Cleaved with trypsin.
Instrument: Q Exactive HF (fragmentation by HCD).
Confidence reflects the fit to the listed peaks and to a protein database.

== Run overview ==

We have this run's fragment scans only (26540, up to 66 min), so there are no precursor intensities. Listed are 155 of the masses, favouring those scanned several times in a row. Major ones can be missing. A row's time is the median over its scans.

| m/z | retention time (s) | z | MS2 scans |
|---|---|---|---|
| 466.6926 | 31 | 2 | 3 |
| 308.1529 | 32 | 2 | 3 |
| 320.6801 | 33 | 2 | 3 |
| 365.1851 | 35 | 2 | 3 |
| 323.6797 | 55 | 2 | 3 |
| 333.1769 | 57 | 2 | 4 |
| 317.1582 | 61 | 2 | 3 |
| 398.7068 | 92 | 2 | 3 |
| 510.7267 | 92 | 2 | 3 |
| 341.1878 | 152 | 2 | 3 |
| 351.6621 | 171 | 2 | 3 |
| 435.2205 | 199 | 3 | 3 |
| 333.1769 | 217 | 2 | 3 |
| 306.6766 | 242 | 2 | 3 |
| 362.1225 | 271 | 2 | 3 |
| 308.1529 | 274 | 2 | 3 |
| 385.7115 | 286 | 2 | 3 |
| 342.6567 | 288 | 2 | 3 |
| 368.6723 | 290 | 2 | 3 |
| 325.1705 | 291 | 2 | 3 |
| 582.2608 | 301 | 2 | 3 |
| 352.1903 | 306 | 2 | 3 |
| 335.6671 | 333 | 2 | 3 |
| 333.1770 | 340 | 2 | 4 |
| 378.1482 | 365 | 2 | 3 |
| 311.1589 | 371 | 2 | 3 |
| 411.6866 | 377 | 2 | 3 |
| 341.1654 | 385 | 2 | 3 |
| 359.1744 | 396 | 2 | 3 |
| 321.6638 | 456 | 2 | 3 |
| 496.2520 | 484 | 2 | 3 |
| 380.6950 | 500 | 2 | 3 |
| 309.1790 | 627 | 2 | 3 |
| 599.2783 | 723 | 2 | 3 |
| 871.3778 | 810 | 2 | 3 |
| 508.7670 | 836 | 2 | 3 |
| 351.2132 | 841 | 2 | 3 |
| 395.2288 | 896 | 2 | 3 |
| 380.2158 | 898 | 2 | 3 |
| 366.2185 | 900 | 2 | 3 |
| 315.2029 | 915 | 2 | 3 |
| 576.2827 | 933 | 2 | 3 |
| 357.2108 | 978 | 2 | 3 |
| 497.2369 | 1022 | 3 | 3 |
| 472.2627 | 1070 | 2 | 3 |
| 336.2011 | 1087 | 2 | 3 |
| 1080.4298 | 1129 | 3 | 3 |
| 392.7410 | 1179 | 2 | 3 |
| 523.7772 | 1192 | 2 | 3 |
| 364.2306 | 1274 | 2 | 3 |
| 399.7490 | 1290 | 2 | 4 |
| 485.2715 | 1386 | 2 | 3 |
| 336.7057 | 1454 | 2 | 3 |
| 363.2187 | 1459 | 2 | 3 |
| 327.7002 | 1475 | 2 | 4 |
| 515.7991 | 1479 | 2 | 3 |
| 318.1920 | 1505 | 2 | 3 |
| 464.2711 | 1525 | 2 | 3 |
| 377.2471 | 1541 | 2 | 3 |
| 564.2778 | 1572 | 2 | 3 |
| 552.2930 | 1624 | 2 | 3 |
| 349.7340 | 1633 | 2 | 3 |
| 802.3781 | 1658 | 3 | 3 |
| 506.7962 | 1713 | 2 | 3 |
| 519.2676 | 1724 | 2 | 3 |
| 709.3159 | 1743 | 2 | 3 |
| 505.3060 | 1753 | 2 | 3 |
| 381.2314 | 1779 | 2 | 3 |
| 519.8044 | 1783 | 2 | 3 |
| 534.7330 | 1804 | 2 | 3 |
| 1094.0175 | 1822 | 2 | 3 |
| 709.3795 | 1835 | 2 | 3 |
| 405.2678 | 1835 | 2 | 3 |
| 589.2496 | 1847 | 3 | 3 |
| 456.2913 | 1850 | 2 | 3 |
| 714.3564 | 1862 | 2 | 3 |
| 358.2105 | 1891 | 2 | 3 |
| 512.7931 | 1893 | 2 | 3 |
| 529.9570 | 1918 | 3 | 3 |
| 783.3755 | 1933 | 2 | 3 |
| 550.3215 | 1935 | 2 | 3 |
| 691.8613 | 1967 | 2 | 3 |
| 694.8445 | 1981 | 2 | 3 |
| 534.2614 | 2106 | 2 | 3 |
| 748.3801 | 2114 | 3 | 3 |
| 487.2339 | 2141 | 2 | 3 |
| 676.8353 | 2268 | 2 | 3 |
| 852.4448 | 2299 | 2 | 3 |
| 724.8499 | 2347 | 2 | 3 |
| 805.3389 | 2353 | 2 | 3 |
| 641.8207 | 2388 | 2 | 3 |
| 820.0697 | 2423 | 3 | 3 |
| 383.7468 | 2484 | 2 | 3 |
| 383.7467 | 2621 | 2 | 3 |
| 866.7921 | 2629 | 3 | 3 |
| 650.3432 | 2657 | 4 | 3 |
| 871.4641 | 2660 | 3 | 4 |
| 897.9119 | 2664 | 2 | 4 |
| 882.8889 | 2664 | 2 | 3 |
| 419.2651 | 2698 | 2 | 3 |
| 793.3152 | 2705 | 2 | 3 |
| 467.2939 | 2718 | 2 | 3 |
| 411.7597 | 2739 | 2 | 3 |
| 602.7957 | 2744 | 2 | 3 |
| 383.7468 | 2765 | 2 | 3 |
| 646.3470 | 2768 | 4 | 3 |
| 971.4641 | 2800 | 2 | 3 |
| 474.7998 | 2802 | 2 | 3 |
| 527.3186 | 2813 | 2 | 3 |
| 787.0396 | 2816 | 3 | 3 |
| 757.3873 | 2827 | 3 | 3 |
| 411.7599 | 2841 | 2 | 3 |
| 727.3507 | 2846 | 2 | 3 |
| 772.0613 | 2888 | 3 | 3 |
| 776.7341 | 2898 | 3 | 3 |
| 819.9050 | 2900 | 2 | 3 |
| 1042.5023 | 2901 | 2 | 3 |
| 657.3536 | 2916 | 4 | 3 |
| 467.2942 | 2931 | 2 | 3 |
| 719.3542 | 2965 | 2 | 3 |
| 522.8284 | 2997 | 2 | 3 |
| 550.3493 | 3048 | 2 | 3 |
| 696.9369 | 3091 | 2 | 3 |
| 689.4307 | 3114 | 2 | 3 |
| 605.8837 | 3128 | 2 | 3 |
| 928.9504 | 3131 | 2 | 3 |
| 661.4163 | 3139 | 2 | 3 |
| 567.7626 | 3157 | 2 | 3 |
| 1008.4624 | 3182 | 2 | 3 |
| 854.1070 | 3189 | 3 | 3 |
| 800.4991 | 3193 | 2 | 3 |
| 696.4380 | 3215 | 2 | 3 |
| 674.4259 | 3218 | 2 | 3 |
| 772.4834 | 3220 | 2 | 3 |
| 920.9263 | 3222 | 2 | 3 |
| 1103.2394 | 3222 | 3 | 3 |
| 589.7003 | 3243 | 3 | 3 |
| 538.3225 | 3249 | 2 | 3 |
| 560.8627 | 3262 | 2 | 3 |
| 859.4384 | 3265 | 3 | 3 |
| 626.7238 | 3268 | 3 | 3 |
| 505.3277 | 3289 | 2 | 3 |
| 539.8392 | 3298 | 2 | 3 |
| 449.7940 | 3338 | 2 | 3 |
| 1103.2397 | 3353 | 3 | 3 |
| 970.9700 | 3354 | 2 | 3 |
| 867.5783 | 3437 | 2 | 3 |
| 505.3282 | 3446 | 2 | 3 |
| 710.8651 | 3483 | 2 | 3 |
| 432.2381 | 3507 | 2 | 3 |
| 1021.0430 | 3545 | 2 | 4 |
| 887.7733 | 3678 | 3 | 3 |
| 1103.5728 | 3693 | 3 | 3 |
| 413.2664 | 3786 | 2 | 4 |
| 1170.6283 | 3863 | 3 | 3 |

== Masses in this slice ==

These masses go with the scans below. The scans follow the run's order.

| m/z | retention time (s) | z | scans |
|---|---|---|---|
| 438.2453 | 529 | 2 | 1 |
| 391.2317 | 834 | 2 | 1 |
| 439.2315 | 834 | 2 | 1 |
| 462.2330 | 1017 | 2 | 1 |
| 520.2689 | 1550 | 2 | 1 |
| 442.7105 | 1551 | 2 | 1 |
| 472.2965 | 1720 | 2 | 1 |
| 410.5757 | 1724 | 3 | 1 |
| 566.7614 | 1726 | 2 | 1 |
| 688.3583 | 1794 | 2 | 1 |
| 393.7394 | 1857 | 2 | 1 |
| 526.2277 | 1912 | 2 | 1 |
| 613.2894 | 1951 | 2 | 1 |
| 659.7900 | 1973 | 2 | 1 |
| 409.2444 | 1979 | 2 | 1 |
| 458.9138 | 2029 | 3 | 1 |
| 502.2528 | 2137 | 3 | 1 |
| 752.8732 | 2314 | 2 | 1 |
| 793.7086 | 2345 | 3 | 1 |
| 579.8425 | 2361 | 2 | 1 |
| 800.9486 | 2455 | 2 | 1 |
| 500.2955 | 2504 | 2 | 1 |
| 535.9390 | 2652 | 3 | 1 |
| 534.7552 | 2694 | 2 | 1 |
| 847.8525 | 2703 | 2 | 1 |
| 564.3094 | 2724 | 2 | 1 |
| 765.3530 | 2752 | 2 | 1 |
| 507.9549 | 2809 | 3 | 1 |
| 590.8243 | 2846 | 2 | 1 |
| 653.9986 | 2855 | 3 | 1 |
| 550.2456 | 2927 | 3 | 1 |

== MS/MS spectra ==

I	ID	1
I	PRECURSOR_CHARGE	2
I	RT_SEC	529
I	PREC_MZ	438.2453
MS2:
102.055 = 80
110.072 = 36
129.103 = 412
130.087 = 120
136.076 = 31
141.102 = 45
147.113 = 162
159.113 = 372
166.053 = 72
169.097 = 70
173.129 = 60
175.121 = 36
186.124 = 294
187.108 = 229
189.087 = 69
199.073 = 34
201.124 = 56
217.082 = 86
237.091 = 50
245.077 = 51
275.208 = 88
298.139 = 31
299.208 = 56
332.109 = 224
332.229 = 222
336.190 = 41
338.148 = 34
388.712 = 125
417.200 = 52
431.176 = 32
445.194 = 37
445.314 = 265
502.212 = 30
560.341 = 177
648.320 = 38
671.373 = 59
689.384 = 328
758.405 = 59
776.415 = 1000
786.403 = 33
Best match: VSDEAVKK
Confidence: 60%
Next best: VSEDAVKK, 40%
Matched peaks (best match):
147.113,y1 +K
275.208,y2 +K
445.314,y4 +AV
689.384,y6 +DE
776.415,y7 +S
388.712,y7(2+)
187.108,b2 +VS
431.176,b4 +DE
502.212,b5 +A
129.103,y1-H2O
130.087,y1-NH3
671.373,y6-H2O
336.190,y6-H2O(2+)
758.405,y7-H2O
169.097,b2-H2O
159.113,a2
217.082,internal-DE-CO
245.077,internal-DE
299.208,internal-AVK
332.109,internal-SDE
102.055,immonium E

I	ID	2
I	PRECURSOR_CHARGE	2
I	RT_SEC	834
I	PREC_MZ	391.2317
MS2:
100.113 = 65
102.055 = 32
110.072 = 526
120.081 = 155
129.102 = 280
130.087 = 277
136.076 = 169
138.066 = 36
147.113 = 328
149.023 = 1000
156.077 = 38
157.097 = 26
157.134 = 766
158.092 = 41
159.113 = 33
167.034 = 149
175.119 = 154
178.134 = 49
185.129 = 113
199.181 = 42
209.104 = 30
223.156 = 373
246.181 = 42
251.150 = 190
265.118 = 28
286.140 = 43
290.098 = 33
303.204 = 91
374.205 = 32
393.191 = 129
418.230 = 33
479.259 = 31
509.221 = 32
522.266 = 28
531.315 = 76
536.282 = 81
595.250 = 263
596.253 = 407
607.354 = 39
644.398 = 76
Best match: HIIDGVK
Confidence: 99%
Matched peaks:
147.113,y1 +K
246.181,y2 +V
303.204,y3 +G
418.230,y4 +D
531.315,y5 +I
644.398,y6 +I
251.150,b2 +HI
479.259,b4 +ID
536.282,b5 +G
129.102,y1-H2O
130.087,y1-NH3
223.156,a2
286.140,internal-IDG
110.072,immonium H

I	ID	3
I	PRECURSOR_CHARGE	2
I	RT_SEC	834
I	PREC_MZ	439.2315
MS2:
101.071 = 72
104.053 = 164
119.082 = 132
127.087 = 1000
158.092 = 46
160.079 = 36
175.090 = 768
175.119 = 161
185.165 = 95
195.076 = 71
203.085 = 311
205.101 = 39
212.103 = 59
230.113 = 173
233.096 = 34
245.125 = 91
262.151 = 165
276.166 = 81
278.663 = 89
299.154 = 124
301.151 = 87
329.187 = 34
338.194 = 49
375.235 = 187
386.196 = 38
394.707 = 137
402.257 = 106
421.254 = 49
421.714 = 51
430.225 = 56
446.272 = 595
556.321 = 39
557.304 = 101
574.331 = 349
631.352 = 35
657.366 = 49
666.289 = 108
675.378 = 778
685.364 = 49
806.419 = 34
Best match: AMTQAISR
Confidence: 99%
Matched peaks:
175.119,y1 +R
262.151,y2 +S
375.235,y3 +I
446.272,y4 +A
574.331,y5 +Q
675.378,y6 +T
338.194,y6(2+)
806.419,y7 +M
203.085,b2 +AM
158.092,y1-NH3
245.125,y2-NH3
556.321,y5-H2O
557.304,y5-NH3
278.663,y5-H2O(2+)
657.366,y6-H2O
329.187,y6-H2O(2+)
394.707,y7-H2O(2+)
175.090,a2
430.225,p-H2O(2+)
205.101,internal-MT-CO
212.103,internal-TQ-H2O
230.113,internal-TQ
233.096,internal-MT
301.151,internal-TQA
101.071,immonium Q
104.053,immonium M

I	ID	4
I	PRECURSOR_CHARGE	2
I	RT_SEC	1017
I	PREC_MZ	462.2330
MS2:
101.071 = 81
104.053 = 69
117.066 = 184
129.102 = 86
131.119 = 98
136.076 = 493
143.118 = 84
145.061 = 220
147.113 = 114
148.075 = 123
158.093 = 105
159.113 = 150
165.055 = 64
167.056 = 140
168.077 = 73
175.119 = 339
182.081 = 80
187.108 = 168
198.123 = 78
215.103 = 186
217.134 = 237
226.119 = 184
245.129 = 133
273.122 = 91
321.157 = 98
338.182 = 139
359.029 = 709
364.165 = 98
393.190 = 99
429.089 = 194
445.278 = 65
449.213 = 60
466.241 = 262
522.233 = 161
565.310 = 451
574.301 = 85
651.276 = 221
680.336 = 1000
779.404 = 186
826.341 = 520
Best match: GSVDVQYR
Confidence: 99%
Matched peaks:
175.119,y1 +R
338.182,y2 +Y
466.241,y3 +Q
565.310,y4 +V
680.336,y5 +D
779.404,y6 +V
145.061,b2 +GS
158.093,y1-NH3
321.157,y2-NH3
449.213,y3-NH3
226.119,b3-H2O
117.066,a2
159.113,internal-SV-CO
187.108,internal-SV
215.103,internal-VD
101.071,immonium Q
136.076,immonium Y

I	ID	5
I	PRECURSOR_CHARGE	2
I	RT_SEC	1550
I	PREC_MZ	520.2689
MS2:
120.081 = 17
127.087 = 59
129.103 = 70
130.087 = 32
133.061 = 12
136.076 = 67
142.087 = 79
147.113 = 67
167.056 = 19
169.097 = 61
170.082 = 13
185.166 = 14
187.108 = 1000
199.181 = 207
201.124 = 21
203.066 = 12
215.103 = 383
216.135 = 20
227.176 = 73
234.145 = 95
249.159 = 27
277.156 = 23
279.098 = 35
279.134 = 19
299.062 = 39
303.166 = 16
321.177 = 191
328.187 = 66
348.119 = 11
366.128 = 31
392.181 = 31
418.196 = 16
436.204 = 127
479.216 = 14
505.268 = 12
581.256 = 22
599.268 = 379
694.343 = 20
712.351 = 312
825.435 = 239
Best match: DVIIYDSSK
Confidence: 99%
Matched peaks:
147.113,y1 +K
234.145,y2 +S
321.177,y3 +S
436.204,y4 +D
599.268,y5 +Y
712.351,y6 +I
825.435,y7 +I
215.103,b2 +DV
328.187,b3 +I
129.103,y1-H2O
130.087,y1-NH3
216.135,y2-H2O
303.166,y3-H2O
418.196,y4-H2O
581.256,y5-H2O
694.343,y6-H2O
187.108,a2
199.181,internal-II-CO
203.066,internal-DS
227.176,internal-II
249.159,internal-IY-CO
277.156,internal-IY
279.098,internal-YD
348.119,internal-YDS-H2O
366.128,internal-YDS
392.181,internal-IYD
479.216,internal-IYDS
505.268,internal-IIYD
136.076,immonium Y

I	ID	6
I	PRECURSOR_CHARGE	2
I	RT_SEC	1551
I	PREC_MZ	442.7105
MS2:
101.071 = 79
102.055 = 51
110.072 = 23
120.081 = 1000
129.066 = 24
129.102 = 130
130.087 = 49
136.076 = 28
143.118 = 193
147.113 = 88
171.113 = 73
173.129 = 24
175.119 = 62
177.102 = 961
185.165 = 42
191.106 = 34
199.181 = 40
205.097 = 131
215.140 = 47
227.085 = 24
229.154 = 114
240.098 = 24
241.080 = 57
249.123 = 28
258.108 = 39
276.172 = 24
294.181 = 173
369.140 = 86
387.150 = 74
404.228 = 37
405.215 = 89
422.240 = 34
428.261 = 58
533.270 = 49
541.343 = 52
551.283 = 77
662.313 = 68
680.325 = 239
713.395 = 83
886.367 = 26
Best match: GFEEQFK
Confidence: 95%
Matched peaks:
147.113,y1 +K
294.181,y2 +F
422.240,y3 +Q
551.283,y4 +E
680.325,y5 +E
205.097,b2 +GF
129.102,y1-H2O
130.087,y1-NH3
276.172,y2-H2O
404.228,y3-H2O
405.215,y3-NH3
533.270,y4-H2O
662.313,y5-H2O
177.102,a2
240.098,internal-EQ-H2O
258.108,internal-EQ
369.140,internal-EEQ-H2O
387.150,internal-EEQ
101.071,immonium Q
102.055,immonium E
120.081,immonium F

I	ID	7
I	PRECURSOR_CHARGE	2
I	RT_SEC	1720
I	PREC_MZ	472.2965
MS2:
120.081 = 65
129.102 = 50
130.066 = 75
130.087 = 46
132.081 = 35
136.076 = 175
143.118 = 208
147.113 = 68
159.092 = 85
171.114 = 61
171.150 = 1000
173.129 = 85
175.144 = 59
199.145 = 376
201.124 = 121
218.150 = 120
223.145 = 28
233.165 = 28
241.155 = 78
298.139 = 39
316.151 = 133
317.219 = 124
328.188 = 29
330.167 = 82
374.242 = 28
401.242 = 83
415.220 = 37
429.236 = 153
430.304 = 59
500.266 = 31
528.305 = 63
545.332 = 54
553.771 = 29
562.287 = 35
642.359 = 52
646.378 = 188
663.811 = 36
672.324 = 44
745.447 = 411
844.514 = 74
Best match: VVVTDIVAK
Confidence: 99%
Matched peaks:
147.113,y1 +K
218.150,y2 +A
317.219,y3 +V
430.304,y4 +I
545.332,y5 +D
646.378,y6 +T
745.447,y7 +V
844.514,y8 +V
199.145,b2 +VV
129.102,y1-H2O
130.087,y1-NH3
201.124,y2-NH3
528.305,y5-NH3
171.150,a2
143.118,internal-VA-CO
171.114,internal-VA
298.139,internal-VTD-H2O
316.151,internal-VTD
328.188,internal-DIV
330.167,internal-TDI
415.220,internal-VVTD
429.236,internal-VTDI

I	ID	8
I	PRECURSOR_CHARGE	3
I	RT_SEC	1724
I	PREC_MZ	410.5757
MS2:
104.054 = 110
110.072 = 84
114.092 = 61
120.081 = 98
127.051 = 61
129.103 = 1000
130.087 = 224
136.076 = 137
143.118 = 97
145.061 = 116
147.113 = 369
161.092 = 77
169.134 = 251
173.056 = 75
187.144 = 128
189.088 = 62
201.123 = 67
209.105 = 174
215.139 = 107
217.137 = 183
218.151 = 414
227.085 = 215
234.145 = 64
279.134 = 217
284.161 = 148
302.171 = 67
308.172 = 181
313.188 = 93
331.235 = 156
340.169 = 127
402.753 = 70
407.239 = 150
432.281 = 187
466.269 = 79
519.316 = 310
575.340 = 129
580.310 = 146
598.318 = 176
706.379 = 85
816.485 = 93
Best match: DGIKPSLSTLAK
Confidence: 99%
Matched peaks:
147.113,y1 +K
218.151,y2 +A
331.235,y3 +L
432.281,y4 +T
519.316,y5 +S
816.485,y8 +PSL
173.056,b2 +DG
598.318,b6
129.103,y1-H2O
130.087,y1-NH3
201.123,y2-NH3
580.310,b6-H2O
145.061,a2
284.161,internal-LST-H2O
302.171,internal-LST
313.188,internal-KPS

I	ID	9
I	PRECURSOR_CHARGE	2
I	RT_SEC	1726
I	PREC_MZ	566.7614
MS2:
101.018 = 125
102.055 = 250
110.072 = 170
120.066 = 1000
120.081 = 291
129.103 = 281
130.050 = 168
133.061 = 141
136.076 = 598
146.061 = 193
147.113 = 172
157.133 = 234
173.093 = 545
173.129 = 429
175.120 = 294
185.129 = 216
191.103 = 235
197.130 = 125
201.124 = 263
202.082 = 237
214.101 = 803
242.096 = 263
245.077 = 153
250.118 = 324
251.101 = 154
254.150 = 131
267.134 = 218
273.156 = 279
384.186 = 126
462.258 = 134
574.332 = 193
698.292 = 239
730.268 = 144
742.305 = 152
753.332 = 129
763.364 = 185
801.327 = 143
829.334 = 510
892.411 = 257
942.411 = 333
Best match: VTGDHMGMLAT
Confidence: 99%
Matched peaks:
120.066,y1 +T
191.103,y2 +A
201.124,b2 +VT
698.292,b7
829.334,b8 +M
942.411,b9 +L
102.055,y1-H2O
173.093,y2-H2O
173.129,a2
110.072,immonium H

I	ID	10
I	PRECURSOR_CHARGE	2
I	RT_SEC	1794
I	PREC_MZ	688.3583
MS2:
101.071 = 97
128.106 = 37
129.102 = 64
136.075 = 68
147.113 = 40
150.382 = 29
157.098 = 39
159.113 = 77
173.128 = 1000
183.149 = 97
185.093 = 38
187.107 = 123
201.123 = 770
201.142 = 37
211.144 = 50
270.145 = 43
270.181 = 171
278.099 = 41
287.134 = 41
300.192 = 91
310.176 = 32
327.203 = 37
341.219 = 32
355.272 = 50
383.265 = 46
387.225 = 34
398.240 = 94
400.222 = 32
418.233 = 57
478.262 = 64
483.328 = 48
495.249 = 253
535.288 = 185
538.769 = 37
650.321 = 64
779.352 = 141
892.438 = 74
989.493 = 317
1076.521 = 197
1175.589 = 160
Best match: TVVSPIEDGPAYK
Confidence: 99%
Matched peaks:
147.113,y1 +K
310.176,y2 +Y
478.262,y4 +PA
535.288,y5 +G
650.321,y6 +D
779.352,y7 +E
892.438,y8 +I
989.493,y9 +P
495.249,y9(2+)
1076.521,y10 +S
538.769,y10(2+)
1175.589,y11 +V
201.123,b2 +TV
300.192,b3 +V
387.225,b4 +S
129.102,y1-H2O
173.128,a2
157.098,internal-SP-CO
159.113,internal-VS-CO
183.149,internal-PI-CO
185.093,internal-SP
187.107,internal-VS
211.144,internal-PI
136.075,immonium Y

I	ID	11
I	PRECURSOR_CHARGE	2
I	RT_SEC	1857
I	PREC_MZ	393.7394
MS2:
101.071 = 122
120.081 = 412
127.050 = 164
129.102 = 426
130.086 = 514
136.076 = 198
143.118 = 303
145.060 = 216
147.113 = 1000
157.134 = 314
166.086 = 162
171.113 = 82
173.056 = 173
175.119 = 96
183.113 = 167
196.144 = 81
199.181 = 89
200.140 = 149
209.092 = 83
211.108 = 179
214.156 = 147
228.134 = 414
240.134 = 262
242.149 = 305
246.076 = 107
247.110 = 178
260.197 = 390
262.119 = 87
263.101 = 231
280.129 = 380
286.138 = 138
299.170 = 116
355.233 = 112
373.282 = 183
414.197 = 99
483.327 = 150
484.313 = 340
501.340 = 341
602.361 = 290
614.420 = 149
Best match: DGLQIIK
Confidence: 99%
Matched peaks:
147.113,y1 +K
260.197,y2 +I
373.282,y3 +I
501.340,y4 +Q
614.420,y5 +L
173.056,b2 +DG
286.138,b3 +L
414.197,b4 +Q
129.102,y1-H2O
130.086,y1-NH3
483.327,y4-H2O
484.313,y4-NH3
145.060,a2
299.170,internal-GLQ
355.233,internal-LQI
101.071,immonium Q

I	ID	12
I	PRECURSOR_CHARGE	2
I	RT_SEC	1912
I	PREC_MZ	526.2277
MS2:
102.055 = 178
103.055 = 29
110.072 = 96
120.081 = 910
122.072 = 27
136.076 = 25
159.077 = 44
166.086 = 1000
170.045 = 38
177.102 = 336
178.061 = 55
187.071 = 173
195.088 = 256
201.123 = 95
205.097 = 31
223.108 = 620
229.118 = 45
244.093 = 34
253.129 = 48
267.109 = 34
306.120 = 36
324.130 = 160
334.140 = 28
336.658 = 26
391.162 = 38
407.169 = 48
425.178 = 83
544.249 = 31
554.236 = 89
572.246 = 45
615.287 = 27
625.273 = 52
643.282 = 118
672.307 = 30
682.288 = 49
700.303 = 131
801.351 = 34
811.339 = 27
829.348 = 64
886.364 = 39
Best match: GHETFAGEGF
Confidence: 99%
Matched peaks:
166.086,y1 +F
223.108,y2 +G
195.088,b2 +GH
324.130,b3 +E
425.178,b4 +T
572.246,b5 +F
643.282,b6 +A
700.303,b7 +G
829.348,b8 +E
886.364,b9 +G
205.097,y2-H2O
334.140,y3-H2O
391.162,y4-H2O
306.120,b3-H2O
407.169,b4-H2O
554.236,b5-H2O
625.273,b6-H2O
682.288,b7-H2O
811.339,b8-H2O
544.249,a5
615.287,a6
672.307,a7
801.351,a8
159.077,internal-GE-CO
187.071,internal-GE
244.093,internal-GEG
267.109,internal-HE
102.055,immonium E
110.072,immonium H
120.081,immonium F

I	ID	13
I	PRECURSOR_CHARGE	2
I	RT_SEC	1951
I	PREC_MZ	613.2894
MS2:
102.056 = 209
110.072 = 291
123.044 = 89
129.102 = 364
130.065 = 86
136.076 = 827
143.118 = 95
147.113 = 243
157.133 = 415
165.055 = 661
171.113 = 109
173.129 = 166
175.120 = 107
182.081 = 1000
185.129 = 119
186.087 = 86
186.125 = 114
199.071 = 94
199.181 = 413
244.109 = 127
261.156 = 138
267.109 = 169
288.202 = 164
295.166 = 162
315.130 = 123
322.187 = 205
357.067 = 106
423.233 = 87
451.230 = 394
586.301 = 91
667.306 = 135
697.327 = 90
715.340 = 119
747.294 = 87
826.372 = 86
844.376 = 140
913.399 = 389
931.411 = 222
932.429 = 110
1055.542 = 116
Best match: AIHEYTESLY
Confidence: 99%
Matched peaks:
182.081,y1 +Y
295.166,y2 +L
185.129,b2 +AI
322.187,b3 +H
451.230,b4 +E
715.340,b6 +YT
844.376,b7 +E
931.411,b8 +S
697.327,b6-H2O
826.372,b7-H2O
913.399,b8-H2O
157.133,a2
423.233,a4
267.109,internal-HE
102.056,immonium E
110.072,immonium H
136.076,immonium Y

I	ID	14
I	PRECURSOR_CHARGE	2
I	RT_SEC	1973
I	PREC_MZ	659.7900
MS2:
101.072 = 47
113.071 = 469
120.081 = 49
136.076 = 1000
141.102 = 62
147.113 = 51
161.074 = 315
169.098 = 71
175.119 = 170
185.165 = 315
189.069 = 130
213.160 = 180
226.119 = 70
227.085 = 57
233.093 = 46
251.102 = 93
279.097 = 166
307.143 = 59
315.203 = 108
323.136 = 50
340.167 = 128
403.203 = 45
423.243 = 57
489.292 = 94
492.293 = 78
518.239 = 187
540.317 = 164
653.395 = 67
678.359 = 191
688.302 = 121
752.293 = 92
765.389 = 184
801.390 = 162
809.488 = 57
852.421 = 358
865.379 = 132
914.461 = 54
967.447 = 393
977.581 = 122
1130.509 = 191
Best match: GMYDSSGEFAVR
Confidence: 99%
Matched peaks:
175.119,y1 +R
492.293,y4 +FAV
678.359,y6 +GE
765.389,y7 +S
852.421,y8 +S
967.447,y9 +D
1130.509,y10 +Y
189.069,b2 +GM
161.074,a2
251.102,internal-YD-CO
279.097,internal-YD
120.081,immonium F
136.076,immonium Y

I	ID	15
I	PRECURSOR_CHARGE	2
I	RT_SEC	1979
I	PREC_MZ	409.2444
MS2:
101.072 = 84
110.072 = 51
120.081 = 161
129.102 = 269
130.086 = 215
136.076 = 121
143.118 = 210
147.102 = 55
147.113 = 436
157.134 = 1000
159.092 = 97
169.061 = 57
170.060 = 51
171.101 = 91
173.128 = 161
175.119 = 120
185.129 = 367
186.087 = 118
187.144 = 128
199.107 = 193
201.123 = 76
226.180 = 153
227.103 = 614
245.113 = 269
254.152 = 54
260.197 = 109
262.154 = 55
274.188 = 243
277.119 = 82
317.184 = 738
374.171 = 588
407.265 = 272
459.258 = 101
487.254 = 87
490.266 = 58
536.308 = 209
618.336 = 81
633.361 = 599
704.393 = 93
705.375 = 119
Best match: LAPEFLK
Confidence: 99%
Matched peaks:
147.113,y1 +K
260.197,y2 +L
407.265,y3 +F
536.308,y4 +E
633.361,y5 +P
317.184,y5(2+)
704.393,y6 +A
185.129,b2 +LA
129.102,y1-H2O
130.086,y1-NH3
157.134,a2
199.107,internal-PE-CO
227.103,internal-PE
277.119,internal-EF
374.171,internal-PEF
487.254,internal-PEFL
120.081,immonium F

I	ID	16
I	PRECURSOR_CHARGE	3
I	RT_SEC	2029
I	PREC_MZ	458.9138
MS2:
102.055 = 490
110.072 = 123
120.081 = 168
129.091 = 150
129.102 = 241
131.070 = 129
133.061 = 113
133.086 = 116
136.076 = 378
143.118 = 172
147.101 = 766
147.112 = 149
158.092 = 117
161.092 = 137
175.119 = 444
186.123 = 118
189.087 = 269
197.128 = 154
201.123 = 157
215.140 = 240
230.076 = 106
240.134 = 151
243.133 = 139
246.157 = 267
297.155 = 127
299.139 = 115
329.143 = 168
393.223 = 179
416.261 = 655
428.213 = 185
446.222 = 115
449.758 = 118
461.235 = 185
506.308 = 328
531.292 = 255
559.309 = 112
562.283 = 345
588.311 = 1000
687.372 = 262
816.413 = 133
Best match: TSGTVLEVGDGIAR
Confidence: 99%
Matched peaks:
175.119,y1 +R
246.157,y2 +A
416.261,y4 +GI
531.292,y5 +D
588.311,y6 +G
687.372,y7 +V
816.413,y8 +E
189.087,b2 +TS
446.222,b5 +GTV
559.309,b6 +L
158.092,y1-NH3
329.143,b4-H2O
428.213,b5-H2O
161.092,a2
201.123,internal-TV
215.140,internal-LE-CO
230.076,internal-GDG
243.133,internal-LE
102.055,immonium E

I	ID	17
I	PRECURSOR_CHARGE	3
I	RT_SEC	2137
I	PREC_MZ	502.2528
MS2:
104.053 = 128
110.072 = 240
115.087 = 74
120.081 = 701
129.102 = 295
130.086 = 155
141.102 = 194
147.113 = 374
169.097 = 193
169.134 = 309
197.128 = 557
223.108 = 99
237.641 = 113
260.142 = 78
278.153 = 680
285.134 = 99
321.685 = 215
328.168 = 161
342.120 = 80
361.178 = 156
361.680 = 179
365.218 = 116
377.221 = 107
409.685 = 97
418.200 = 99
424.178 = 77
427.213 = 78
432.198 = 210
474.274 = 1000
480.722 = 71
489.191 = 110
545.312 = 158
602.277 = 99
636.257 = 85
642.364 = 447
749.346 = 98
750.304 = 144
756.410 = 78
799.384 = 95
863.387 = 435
Best match: IGM[Oxidation]HFFNPAPVMK
Confidence: 99%
Matched peaks:
147.113,y1 +K
278.153,y2 +M
377.221,y3 +V
474.274,y4 +P
237.641,y4(2+)
545.312,y5 +A
642.364,y6 +P
321.685,y6(2+)
756.410,y7 +N
602.277,b5
749.346,b6 +F
863.387,b7 +N
432.198,b7(2+)
480.722,b8(2+) +P
129.102,y1-H2O
130.086,y1-NH3
260.142,y2-H2O
799.384,b7-CH4SO
141.102,internal-PA-CO
169.097,internal-PA
169.134,internal-PV-CO
197.128,internal-PV
285.134,internal-HF
328.168,internal-PVM
342.120,internal-GM[Oxidation]H
365.218,internal-PAPV
489.191,internal-GM[Oxidation]HF
104.053,immonium M
110.072,immonium H
120.081,immonium F

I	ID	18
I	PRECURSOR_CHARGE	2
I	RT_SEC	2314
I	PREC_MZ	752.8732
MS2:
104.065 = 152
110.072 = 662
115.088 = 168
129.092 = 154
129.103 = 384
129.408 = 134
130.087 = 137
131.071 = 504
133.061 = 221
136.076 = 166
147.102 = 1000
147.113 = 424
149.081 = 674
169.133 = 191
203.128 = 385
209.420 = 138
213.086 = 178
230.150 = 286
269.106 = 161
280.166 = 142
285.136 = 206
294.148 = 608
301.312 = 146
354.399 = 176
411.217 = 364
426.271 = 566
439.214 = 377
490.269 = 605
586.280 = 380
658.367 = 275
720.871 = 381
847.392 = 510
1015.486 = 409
Best match: IGMHFFNPAPVM[Oxidation]K
Confidence: 99%
Matched peaks:
147.113,y1 +K
294.148,y2 +M[Oxidation]
490.269,y4 +PV
658.367,y6 +PA
439.214,b4
586.280,b5 +F
847.392,b7 +FN
1015.486,b9 +PA
129.103,y1-H2O
130.087,y1-NH3
230.150,y2-CH4SO
426.271,y4-CH4SO
411.217,a4
110.072,immonium H

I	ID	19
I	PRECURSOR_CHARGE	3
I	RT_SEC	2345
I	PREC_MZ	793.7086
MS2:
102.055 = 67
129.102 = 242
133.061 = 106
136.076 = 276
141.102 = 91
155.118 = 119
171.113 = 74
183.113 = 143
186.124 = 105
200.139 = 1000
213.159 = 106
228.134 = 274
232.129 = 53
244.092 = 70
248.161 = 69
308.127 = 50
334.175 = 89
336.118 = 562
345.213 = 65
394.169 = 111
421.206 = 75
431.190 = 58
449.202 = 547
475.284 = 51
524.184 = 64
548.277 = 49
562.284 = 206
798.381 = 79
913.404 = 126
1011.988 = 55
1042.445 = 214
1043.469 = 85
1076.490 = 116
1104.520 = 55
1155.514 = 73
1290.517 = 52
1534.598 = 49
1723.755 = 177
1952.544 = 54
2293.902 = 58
Best match: NIENGKPLNEDIEDYC[Carbamidomethyl]NITK
Confidence: 90%
Matched peaks:
248.161,y2 +TK
475.284,y4 +NI
798.381,y6 +YC[Carbamidomethyl]
913.404,y7 +D
1042.445,y8 +E
1155.514,y9 +I
1723.755,y14
1011.988,y17(2+) +NGK
1076.490,y18(2+) +E
228.134,b2 +NI
129.102,y1-H2O
200.139,a2
186.124,internal-GK
244.092,internal-EN
102.055,immonium E
136.076,immonium Y

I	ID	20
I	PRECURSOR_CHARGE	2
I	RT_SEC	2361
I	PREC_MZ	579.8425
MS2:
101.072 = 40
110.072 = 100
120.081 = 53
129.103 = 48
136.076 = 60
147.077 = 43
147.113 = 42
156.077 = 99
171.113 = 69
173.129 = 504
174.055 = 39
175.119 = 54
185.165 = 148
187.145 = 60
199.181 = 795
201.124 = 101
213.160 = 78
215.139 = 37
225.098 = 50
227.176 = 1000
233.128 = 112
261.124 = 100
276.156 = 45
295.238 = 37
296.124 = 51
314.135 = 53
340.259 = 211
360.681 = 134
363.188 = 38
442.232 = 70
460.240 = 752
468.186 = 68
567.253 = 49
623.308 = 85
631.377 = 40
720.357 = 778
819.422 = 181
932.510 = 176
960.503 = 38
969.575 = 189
Best match: ILIVPYPSEK
Confidence: 99%
Matched peaks:
147.113,y1 +K
276.156,y2 +E
363.188,y3 +S
460.240,y4 +P
623.308,y5 +Y
720.357,y6 +P
360.681,y6(2+)
819.422,y7 +V
932.510,y8 +I
227.176,b2 +IL
340.259,b3 +I
129.103,y1-H2O
442.232,y4-H2O
199.181,a2
185.165,internal-IV-CO
213.160,internal-IV
233.128,internal-PY-CO
261.124,internal-PY
296.124,internal-PSE-H2O
314.135,internal-PSE
136.076,immonium Y

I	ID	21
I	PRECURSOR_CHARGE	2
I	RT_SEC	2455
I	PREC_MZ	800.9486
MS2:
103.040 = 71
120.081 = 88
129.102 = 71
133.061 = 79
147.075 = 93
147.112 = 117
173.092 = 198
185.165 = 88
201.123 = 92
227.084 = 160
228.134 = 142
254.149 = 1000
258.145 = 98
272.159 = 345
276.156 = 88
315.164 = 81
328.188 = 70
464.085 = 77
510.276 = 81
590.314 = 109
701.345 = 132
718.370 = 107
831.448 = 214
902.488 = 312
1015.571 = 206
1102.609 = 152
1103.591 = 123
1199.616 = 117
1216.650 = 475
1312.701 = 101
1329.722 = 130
Best match: ATVINSLALQNSIEK
Confidence: 99%
Matched peaks:
147.112,y1 +K
276.156,y2 +E
590.314,y5 +NSI
718.370,y6 +Q
831.448,y7 +L
902.488,y8 +A
1015.571,y9 +L
1102.609,y10 +S
1216.650,y11 +N
1329.722,y12 +I
173.092,b2 +AT
272.159,b3 +V
129.102,y1-H2O
258.145,y2-H2O
701.345,y6-NH3
1199.616,y11-NH3
1312.701,y12-NH3
254.149,b3-H2O
201.123,internal-TV
228.134,internal-IN
315.164,internal-INS

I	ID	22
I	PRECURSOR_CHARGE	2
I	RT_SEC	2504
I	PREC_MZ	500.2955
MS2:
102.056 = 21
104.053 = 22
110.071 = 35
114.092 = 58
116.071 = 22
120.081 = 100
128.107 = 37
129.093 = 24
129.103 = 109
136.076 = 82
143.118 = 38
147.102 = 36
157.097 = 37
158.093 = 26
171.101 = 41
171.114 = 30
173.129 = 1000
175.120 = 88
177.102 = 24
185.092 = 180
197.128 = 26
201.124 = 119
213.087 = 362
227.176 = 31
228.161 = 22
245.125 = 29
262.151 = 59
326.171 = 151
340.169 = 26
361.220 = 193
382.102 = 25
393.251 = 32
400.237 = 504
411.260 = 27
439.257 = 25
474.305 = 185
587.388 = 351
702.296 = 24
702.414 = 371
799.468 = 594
Best match: SIPDLLVSR
Confidence: 99%
Matched peaks:
175.120,y1 +R
262.151,y2 +S
361.220,y3 +V
474.305,y4 +L
587.388,y5 +L
702.414,y6 +D
799.468,y7 +P
400.237,y7(2+)
201.124,b2 +SI
158.093,y1-NH3
245.125,y2-NH3
173.129,a2
185.092,internal-PD-CO
213.087,internal-PD
227.176,internal-LL
326.171,internal-IPD
439.257,internal-IPDL

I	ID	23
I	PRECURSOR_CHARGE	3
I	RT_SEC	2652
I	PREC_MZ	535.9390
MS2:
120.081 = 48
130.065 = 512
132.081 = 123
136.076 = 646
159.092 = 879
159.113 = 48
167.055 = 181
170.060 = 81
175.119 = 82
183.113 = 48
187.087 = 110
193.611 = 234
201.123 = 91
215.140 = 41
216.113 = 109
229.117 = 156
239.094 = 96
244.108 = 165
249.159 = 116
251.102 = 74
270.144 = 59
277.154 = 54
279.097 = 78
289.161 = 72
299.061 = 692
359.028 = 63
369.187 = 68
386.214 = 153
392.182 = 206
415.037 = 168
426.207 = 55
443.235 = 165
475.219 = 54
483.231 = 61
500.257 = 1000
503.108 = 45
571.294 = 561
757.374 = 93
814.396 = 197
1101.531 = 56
Best match: IDYITSVGWAGGPGGR
Confidence: 99%
Matched peaks:
175.119,y1 +R
289.161,y3 +GG
386.214,y4 +P
193.611,y4(2+)
443.235,y5 +G
500.257,y6 +G
571.294,y7 +A
757.374,y8 +W
814.396,y9 +G
229.117,b2 +ID
392.182,b3 +Y
369.187,y4-NH3
426.207,y5-NH3
483.231,y6-NH3
201.123,a2
215.140,internal-IT
216.113,internal-GW-CO
244.108,internal-GW
249.159,internal-YI-CO
251.102,internal-DY-CO
277.154,internal-YI
279.097,internal-DY
136.076,immonium Y
159.092,immonium W

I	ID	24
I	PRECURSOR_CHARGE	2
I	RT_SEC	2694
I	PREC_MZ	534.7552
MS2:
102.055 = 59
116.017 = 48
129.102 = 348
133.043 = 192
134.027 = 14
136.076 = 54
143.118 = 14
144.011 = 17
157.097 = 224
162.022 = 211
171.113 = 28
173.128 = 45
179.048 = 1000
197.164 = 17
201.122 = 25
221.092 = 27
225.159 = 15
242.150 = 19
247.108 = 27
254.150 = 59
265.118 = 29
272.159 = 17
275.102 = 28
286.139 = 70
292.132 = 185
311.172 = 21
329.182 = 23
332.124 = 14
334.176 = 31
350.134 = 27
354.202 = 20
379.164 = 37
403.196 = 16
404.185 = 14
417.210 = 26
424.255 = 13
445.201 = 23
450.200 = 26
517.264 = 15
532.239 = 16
Best match: GVEYGLASLC[Carbamidomethyl]
Confidence: 99%
Matched peaks:
179.048,y1 +C[Carbamidomethyl]
292.132,y2 +L
379.164,y3 +S
450.200,y4 +A
157.097,b2 +GV
286.139,b3 +E
129.102,a2
143.118,internal-GL-CO
171.113,internal-GL
173.128,internal-SL-CO
201.122,internal-SL
221.092,internal-YG
242.150,internal-GLA
254.150,internal-LAS-H2O
272.159,internal-LAS
329.182,internal-GLAS
332.124,internal-EYG-H2O
334.176,internal-YGL
350.134,internal-EYG
102.055,immonium E
133.043,immonium C(cam)
136.076,immonium Y

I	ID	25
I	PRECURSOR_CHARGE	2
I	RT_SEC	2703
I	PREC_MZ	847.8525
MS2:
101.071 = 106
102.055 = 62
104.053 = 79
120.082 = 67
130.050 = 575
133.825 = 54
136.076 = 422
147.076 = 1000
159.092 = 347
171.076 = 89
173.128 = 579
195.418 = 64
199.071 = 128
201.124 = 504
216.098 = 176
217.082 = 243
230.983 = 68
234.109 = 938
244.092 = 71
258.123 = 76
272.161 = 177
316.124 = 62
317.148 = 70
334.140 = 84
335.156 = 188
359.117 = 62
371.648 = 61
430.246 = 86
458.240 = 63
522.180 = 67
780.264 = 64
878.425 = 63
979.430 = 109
Best match: TVAWYDNEMSYTSQ
Confidence: 99%
Matched peaks:
147.076,y1 +Q
234.109,y2 +S
335.156,y3 +T
201.124,b2 +TV
272.161,b3 +A
458.240,b4 +W
130.050,y1-NH3
216.098,y2-H2O
217.082,y2-NH3
317.148,y3-H2O
173.128,a2
430.246,a4
244.092,internal-NE
258.123,internal-AW
522.180,internal-YDNE
101.071,immonium Q
102.055,immonium E
104.053,immonium M
136.076,immonium Y
159.092,immonium W

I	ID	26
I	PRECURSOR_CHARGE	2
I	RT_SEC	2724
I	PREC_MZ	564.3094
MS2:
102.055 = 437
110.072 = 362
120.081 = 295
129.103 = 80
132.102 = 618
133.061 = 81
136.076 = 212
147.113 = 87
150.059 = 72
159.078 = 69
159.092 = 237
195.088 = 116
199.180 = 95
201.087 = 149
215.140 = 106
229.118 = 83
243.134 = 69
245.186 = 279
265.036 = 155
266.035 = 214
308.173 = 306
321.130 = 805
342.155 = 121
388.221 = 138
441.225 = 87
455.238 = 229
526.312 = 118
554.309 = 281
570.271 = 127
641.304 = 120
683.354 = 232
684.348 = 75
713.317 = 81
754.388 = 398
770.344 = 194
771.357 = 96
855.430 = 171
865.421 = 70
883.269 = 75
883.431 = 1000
Best match: IGHFVEAEIL
Confidence: 99%
Matched peaks:
132.102,y1 +L
245.186,y2 +I
308.173,b3 +IGH
455.238,b4 +F
554.309,b5 +V
683.354,b6 +E
754.388,b7 +A
883.431,b8 +E
865.421,b8-H2O
526.312,a5
195.088,internal-GH
201.087,internal-EA
215.140,internal-EI-CO
229.118,internal-VE
243.134,internal-EI
342.155,internal-GHF
441.225,internal-GHFV
102.055,immonium E
110.072,immonium H
120.081,immonium F

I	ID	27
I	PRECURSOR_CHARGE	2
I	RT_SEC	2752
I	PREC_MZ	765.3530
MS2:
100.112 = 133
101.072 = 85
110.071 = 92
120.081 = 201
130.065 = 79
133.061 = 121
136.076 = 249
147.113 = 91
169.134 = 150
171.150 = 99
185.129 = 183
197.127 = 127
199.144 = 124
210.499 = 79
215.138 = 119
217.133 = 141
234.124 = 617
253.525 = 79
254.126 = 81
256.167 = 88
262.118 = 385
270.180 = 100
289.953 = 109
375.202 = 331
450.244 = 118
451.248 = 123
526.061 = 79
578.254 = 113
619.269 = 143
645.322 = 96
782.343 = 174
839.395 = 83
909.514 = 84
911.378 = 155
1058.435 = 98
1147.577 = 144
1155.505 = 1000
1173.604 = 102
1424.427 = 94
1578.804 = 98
Best match: NFLPFEYNSNER
Confidence: 99%
Matched peaks:
619.269,y5
782.343,y6 +Y
911.378,y7 +E
1058.435,y8 +F
1155.505,y9 +P
578.254,y9(2+)
262.118,b2 +NF
375.202,b3 +L
234.124,a2
120.081,immonium F
136.076,immonium Y

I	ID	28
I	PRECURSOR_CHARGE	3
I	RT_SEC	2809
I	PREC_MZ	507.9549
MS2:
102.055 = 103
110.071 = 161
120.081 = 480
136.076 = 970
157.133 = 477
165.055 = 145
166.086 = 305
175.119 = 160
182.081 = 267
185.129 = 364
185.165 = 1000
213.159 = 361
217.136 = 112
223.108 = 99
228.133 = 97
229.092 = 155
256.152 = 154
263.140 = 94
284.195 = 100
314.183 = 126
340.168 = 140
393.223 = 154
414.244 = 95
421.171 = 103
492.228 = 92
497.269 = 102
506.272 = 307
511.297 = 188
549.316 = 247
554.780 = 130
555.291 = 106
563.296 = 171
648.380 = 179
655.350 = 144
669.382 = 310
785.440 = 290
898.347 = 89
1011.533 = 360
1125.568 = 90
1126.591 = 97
Best match: VLAINPEHVLFNR
Confidence: 99%
Matched peaks:
175.119,y1 +R
549.316,y4 +LFN
648.380,y5 +V
785.440,y6 +H
393.223,y6(2+)
1011.533,y8 +PE
506.272,y8(2+)
1125.568,y9 +N
563.296,y9(2+)
655.350,y11(2+) +AI
213.159,b2 +VL
284.195,b3 +A
497.269,y8-H2O(2+)
554.780,y9-NH3(2+)
185.165,a2
157.133,internal-LA-CO
185.129,internal-LA
228.133,internal-IN
102.055,immonium E
110.071,immonium H
120.081,immonium F

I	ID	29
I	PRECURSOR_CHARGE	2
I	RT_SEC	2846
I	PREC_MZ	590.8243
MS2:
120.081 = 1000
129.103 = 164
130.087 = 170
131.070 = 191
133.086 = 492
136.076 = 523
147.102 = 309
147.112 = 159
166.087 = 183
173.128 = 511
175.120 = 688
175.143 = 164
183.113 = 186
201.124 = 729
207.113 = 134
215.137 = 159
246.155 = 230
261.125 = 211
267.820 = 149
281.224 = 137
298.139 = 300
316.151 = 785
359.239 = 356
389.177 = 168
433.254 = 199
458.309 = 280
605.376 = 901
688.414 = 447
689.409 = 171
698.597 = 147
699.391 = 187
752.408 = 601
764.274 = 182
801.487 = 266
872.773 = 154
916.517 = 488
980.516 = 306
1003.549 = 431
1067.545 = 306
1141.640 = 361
Best match: LSDLM[Oxidation]FVLAR
Confidence: 99%
Matched peaks:
175.120,y1 +R
246.155,y2 +A
359.239,y3 +L
458.309,y4 +V
605.376,y5 +F
752.408,y6 +M[Oxidation]
433.254,y7(2+) +L
980.516,y8 +D
1067.545,y9 +S
201.124,b2 +LS
316.151,b3 +D
688.414,y6-CH4SO
1003.549,y9-CH4SO
183.113,b2-H2O
298.139,b3-H2O
173.128,a2
261.125,internal-LM[Oxidation]
120.081,immonium F

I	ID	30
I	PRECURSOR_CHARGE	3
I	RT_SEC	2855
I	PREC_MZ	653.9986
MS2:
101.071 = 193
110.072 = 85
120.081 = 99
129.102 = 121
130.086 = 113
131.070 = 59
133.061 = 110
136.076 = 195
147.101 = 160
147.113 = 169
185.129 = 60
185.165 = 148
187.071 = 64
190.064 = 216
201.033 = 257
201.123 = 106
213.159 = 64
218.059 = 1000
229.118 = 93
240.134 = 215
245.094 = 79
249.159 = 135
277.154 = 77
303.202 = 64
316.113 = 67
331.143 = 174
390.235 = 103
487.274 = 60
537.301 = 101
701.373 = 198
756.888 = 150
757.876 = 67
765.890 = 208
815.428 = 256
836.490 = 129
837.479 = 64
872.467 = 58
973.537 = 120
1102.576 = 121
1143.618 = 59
Best match: GC[Carbamidomethyl]IVEGEIEHSVIFSGVK
Confidence: 99%
Matched peaks:
147.113,y1 +K
303.202,y3 +GV
390.235,y4 +S
537.301,y5 +F
836.490,y8 +SVI
973.537,y9 +H
487.274,y9(2+)
1102.576,y10 +E
701.373,y13(2+) +GEI
765.890,y14(2+) +E
815.428,y15(2+) +V
218.059,b2 +GC[Carbamidomethyl]
331.143,b3 +I
129.102,y1-H2O
130.086,y1-NH3
756.888,y14-H2O(2+)
190.064,a2
185.165,internal-IV-CO
187.071,internal-EG
201.123,internal-VE-CO
213.159,internal-IV
229.118,internal-VE
316.113,internal-EGE
110.072,immonium H
120.081,immonium F

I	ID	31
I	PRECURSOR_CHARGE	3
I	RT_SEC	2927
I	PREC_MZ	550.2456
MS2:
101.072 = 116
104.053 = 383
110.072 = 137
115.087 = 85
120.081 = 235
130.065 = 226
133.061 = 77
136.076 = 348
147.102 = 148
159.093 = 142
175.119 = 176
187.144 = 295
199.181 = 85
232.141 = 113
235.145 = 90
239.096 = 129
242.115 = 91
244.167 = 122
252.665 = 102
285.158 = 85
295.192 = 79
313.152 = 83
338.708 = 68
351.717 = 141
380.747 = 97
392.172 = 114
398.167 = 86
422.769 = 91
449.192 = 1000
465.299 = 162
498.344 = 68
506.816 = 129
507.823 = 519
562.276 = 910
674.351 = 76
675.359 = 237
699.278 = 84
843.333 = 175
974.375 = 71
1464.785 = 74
Best match: SGPAGGDWDMLIGC[Carbamidomethyl]GR
Confidence: 99%
Matched peaks:
175.119,y1 +R
232.141,y2 +G
392.172,y3 +C[Carbamidomethyl]
449.192,y4 +G
562.276,y5 +I
675.359,y6 +L
242.115,b3 +SGP
313.152,b4 +A
843.333,b9
974.375,b10 +M
285.158,a4
398.167,internal-PAGGD
104.053,immonium M
159.093,immonium W

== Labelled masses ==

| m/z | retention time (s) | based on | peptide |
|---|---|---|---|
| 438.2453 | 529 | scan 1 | VSDEAVKK (uncertain) |
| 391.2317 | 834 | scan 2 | HIIDGVK |
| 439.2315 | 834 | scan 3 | AMTQAISR |
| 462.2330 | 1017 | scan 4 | GSVDVQYR |
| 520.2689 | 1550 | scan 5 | DVIIYDSSK |
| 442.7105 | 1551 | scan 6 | GFEEQFK |
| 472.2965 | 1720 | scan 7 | VVVTDIVAK |
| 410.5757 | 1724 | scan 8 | DGIKPSLSTLAK |
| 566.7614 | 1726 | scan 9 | VTGDHMGMLAT |
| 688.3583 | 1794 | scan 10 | TVVSPIEDGPAYK |
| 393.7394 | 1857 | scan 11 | DGLQIIK |
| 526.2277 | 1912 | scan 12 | GHETFAGEGF |
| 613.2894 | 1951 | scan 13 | AIHEYTESLY |
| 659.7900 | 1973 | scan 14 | GMYDSSGEFAVR |
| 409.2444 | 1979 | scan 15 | LAPEFLK |
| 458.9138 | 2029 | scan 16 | TSGTVLEVGDGIAR |
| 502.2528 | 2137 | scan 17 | IGM[Oxidation]HFFNPAPVMK |
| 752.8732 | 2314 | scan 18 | IGMHFFNPAPVM[Oxidation]K |
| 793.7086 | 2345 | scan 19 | NIENGKPLNEDIEDYC[Carbamidomethyl]NITK |
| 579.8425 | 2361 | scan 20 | ILIVPYPSEK |
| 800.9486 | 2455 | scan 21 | ATVINSLALQNSIEK |
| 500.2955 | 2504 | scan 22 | SIPDLLVSR |
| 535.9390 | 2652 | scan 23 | IDYITSVGWAGGPGGR |
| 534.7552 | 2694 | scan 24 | GVEYGLASLC[Carbamidomethyl] |
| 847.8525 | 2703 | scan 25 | TVAWYDNEMSYTSQ |
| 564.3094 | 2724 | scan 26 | IGHFVEAEIL |
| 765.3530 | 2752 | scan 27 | NFLPFEYNSNER |
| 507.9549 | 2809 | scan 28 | VLAINPEHVLFNR |
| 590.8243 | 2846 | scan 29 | LSDLM[Oxidation]FVLAR |
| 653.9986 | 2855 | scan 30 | GC[Carbamidomethyl]IVEGEIEHSVIFSGVK |
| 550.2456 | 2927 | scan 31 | SGPAGGDWDMLIGC[Carbamidomethyl]GR |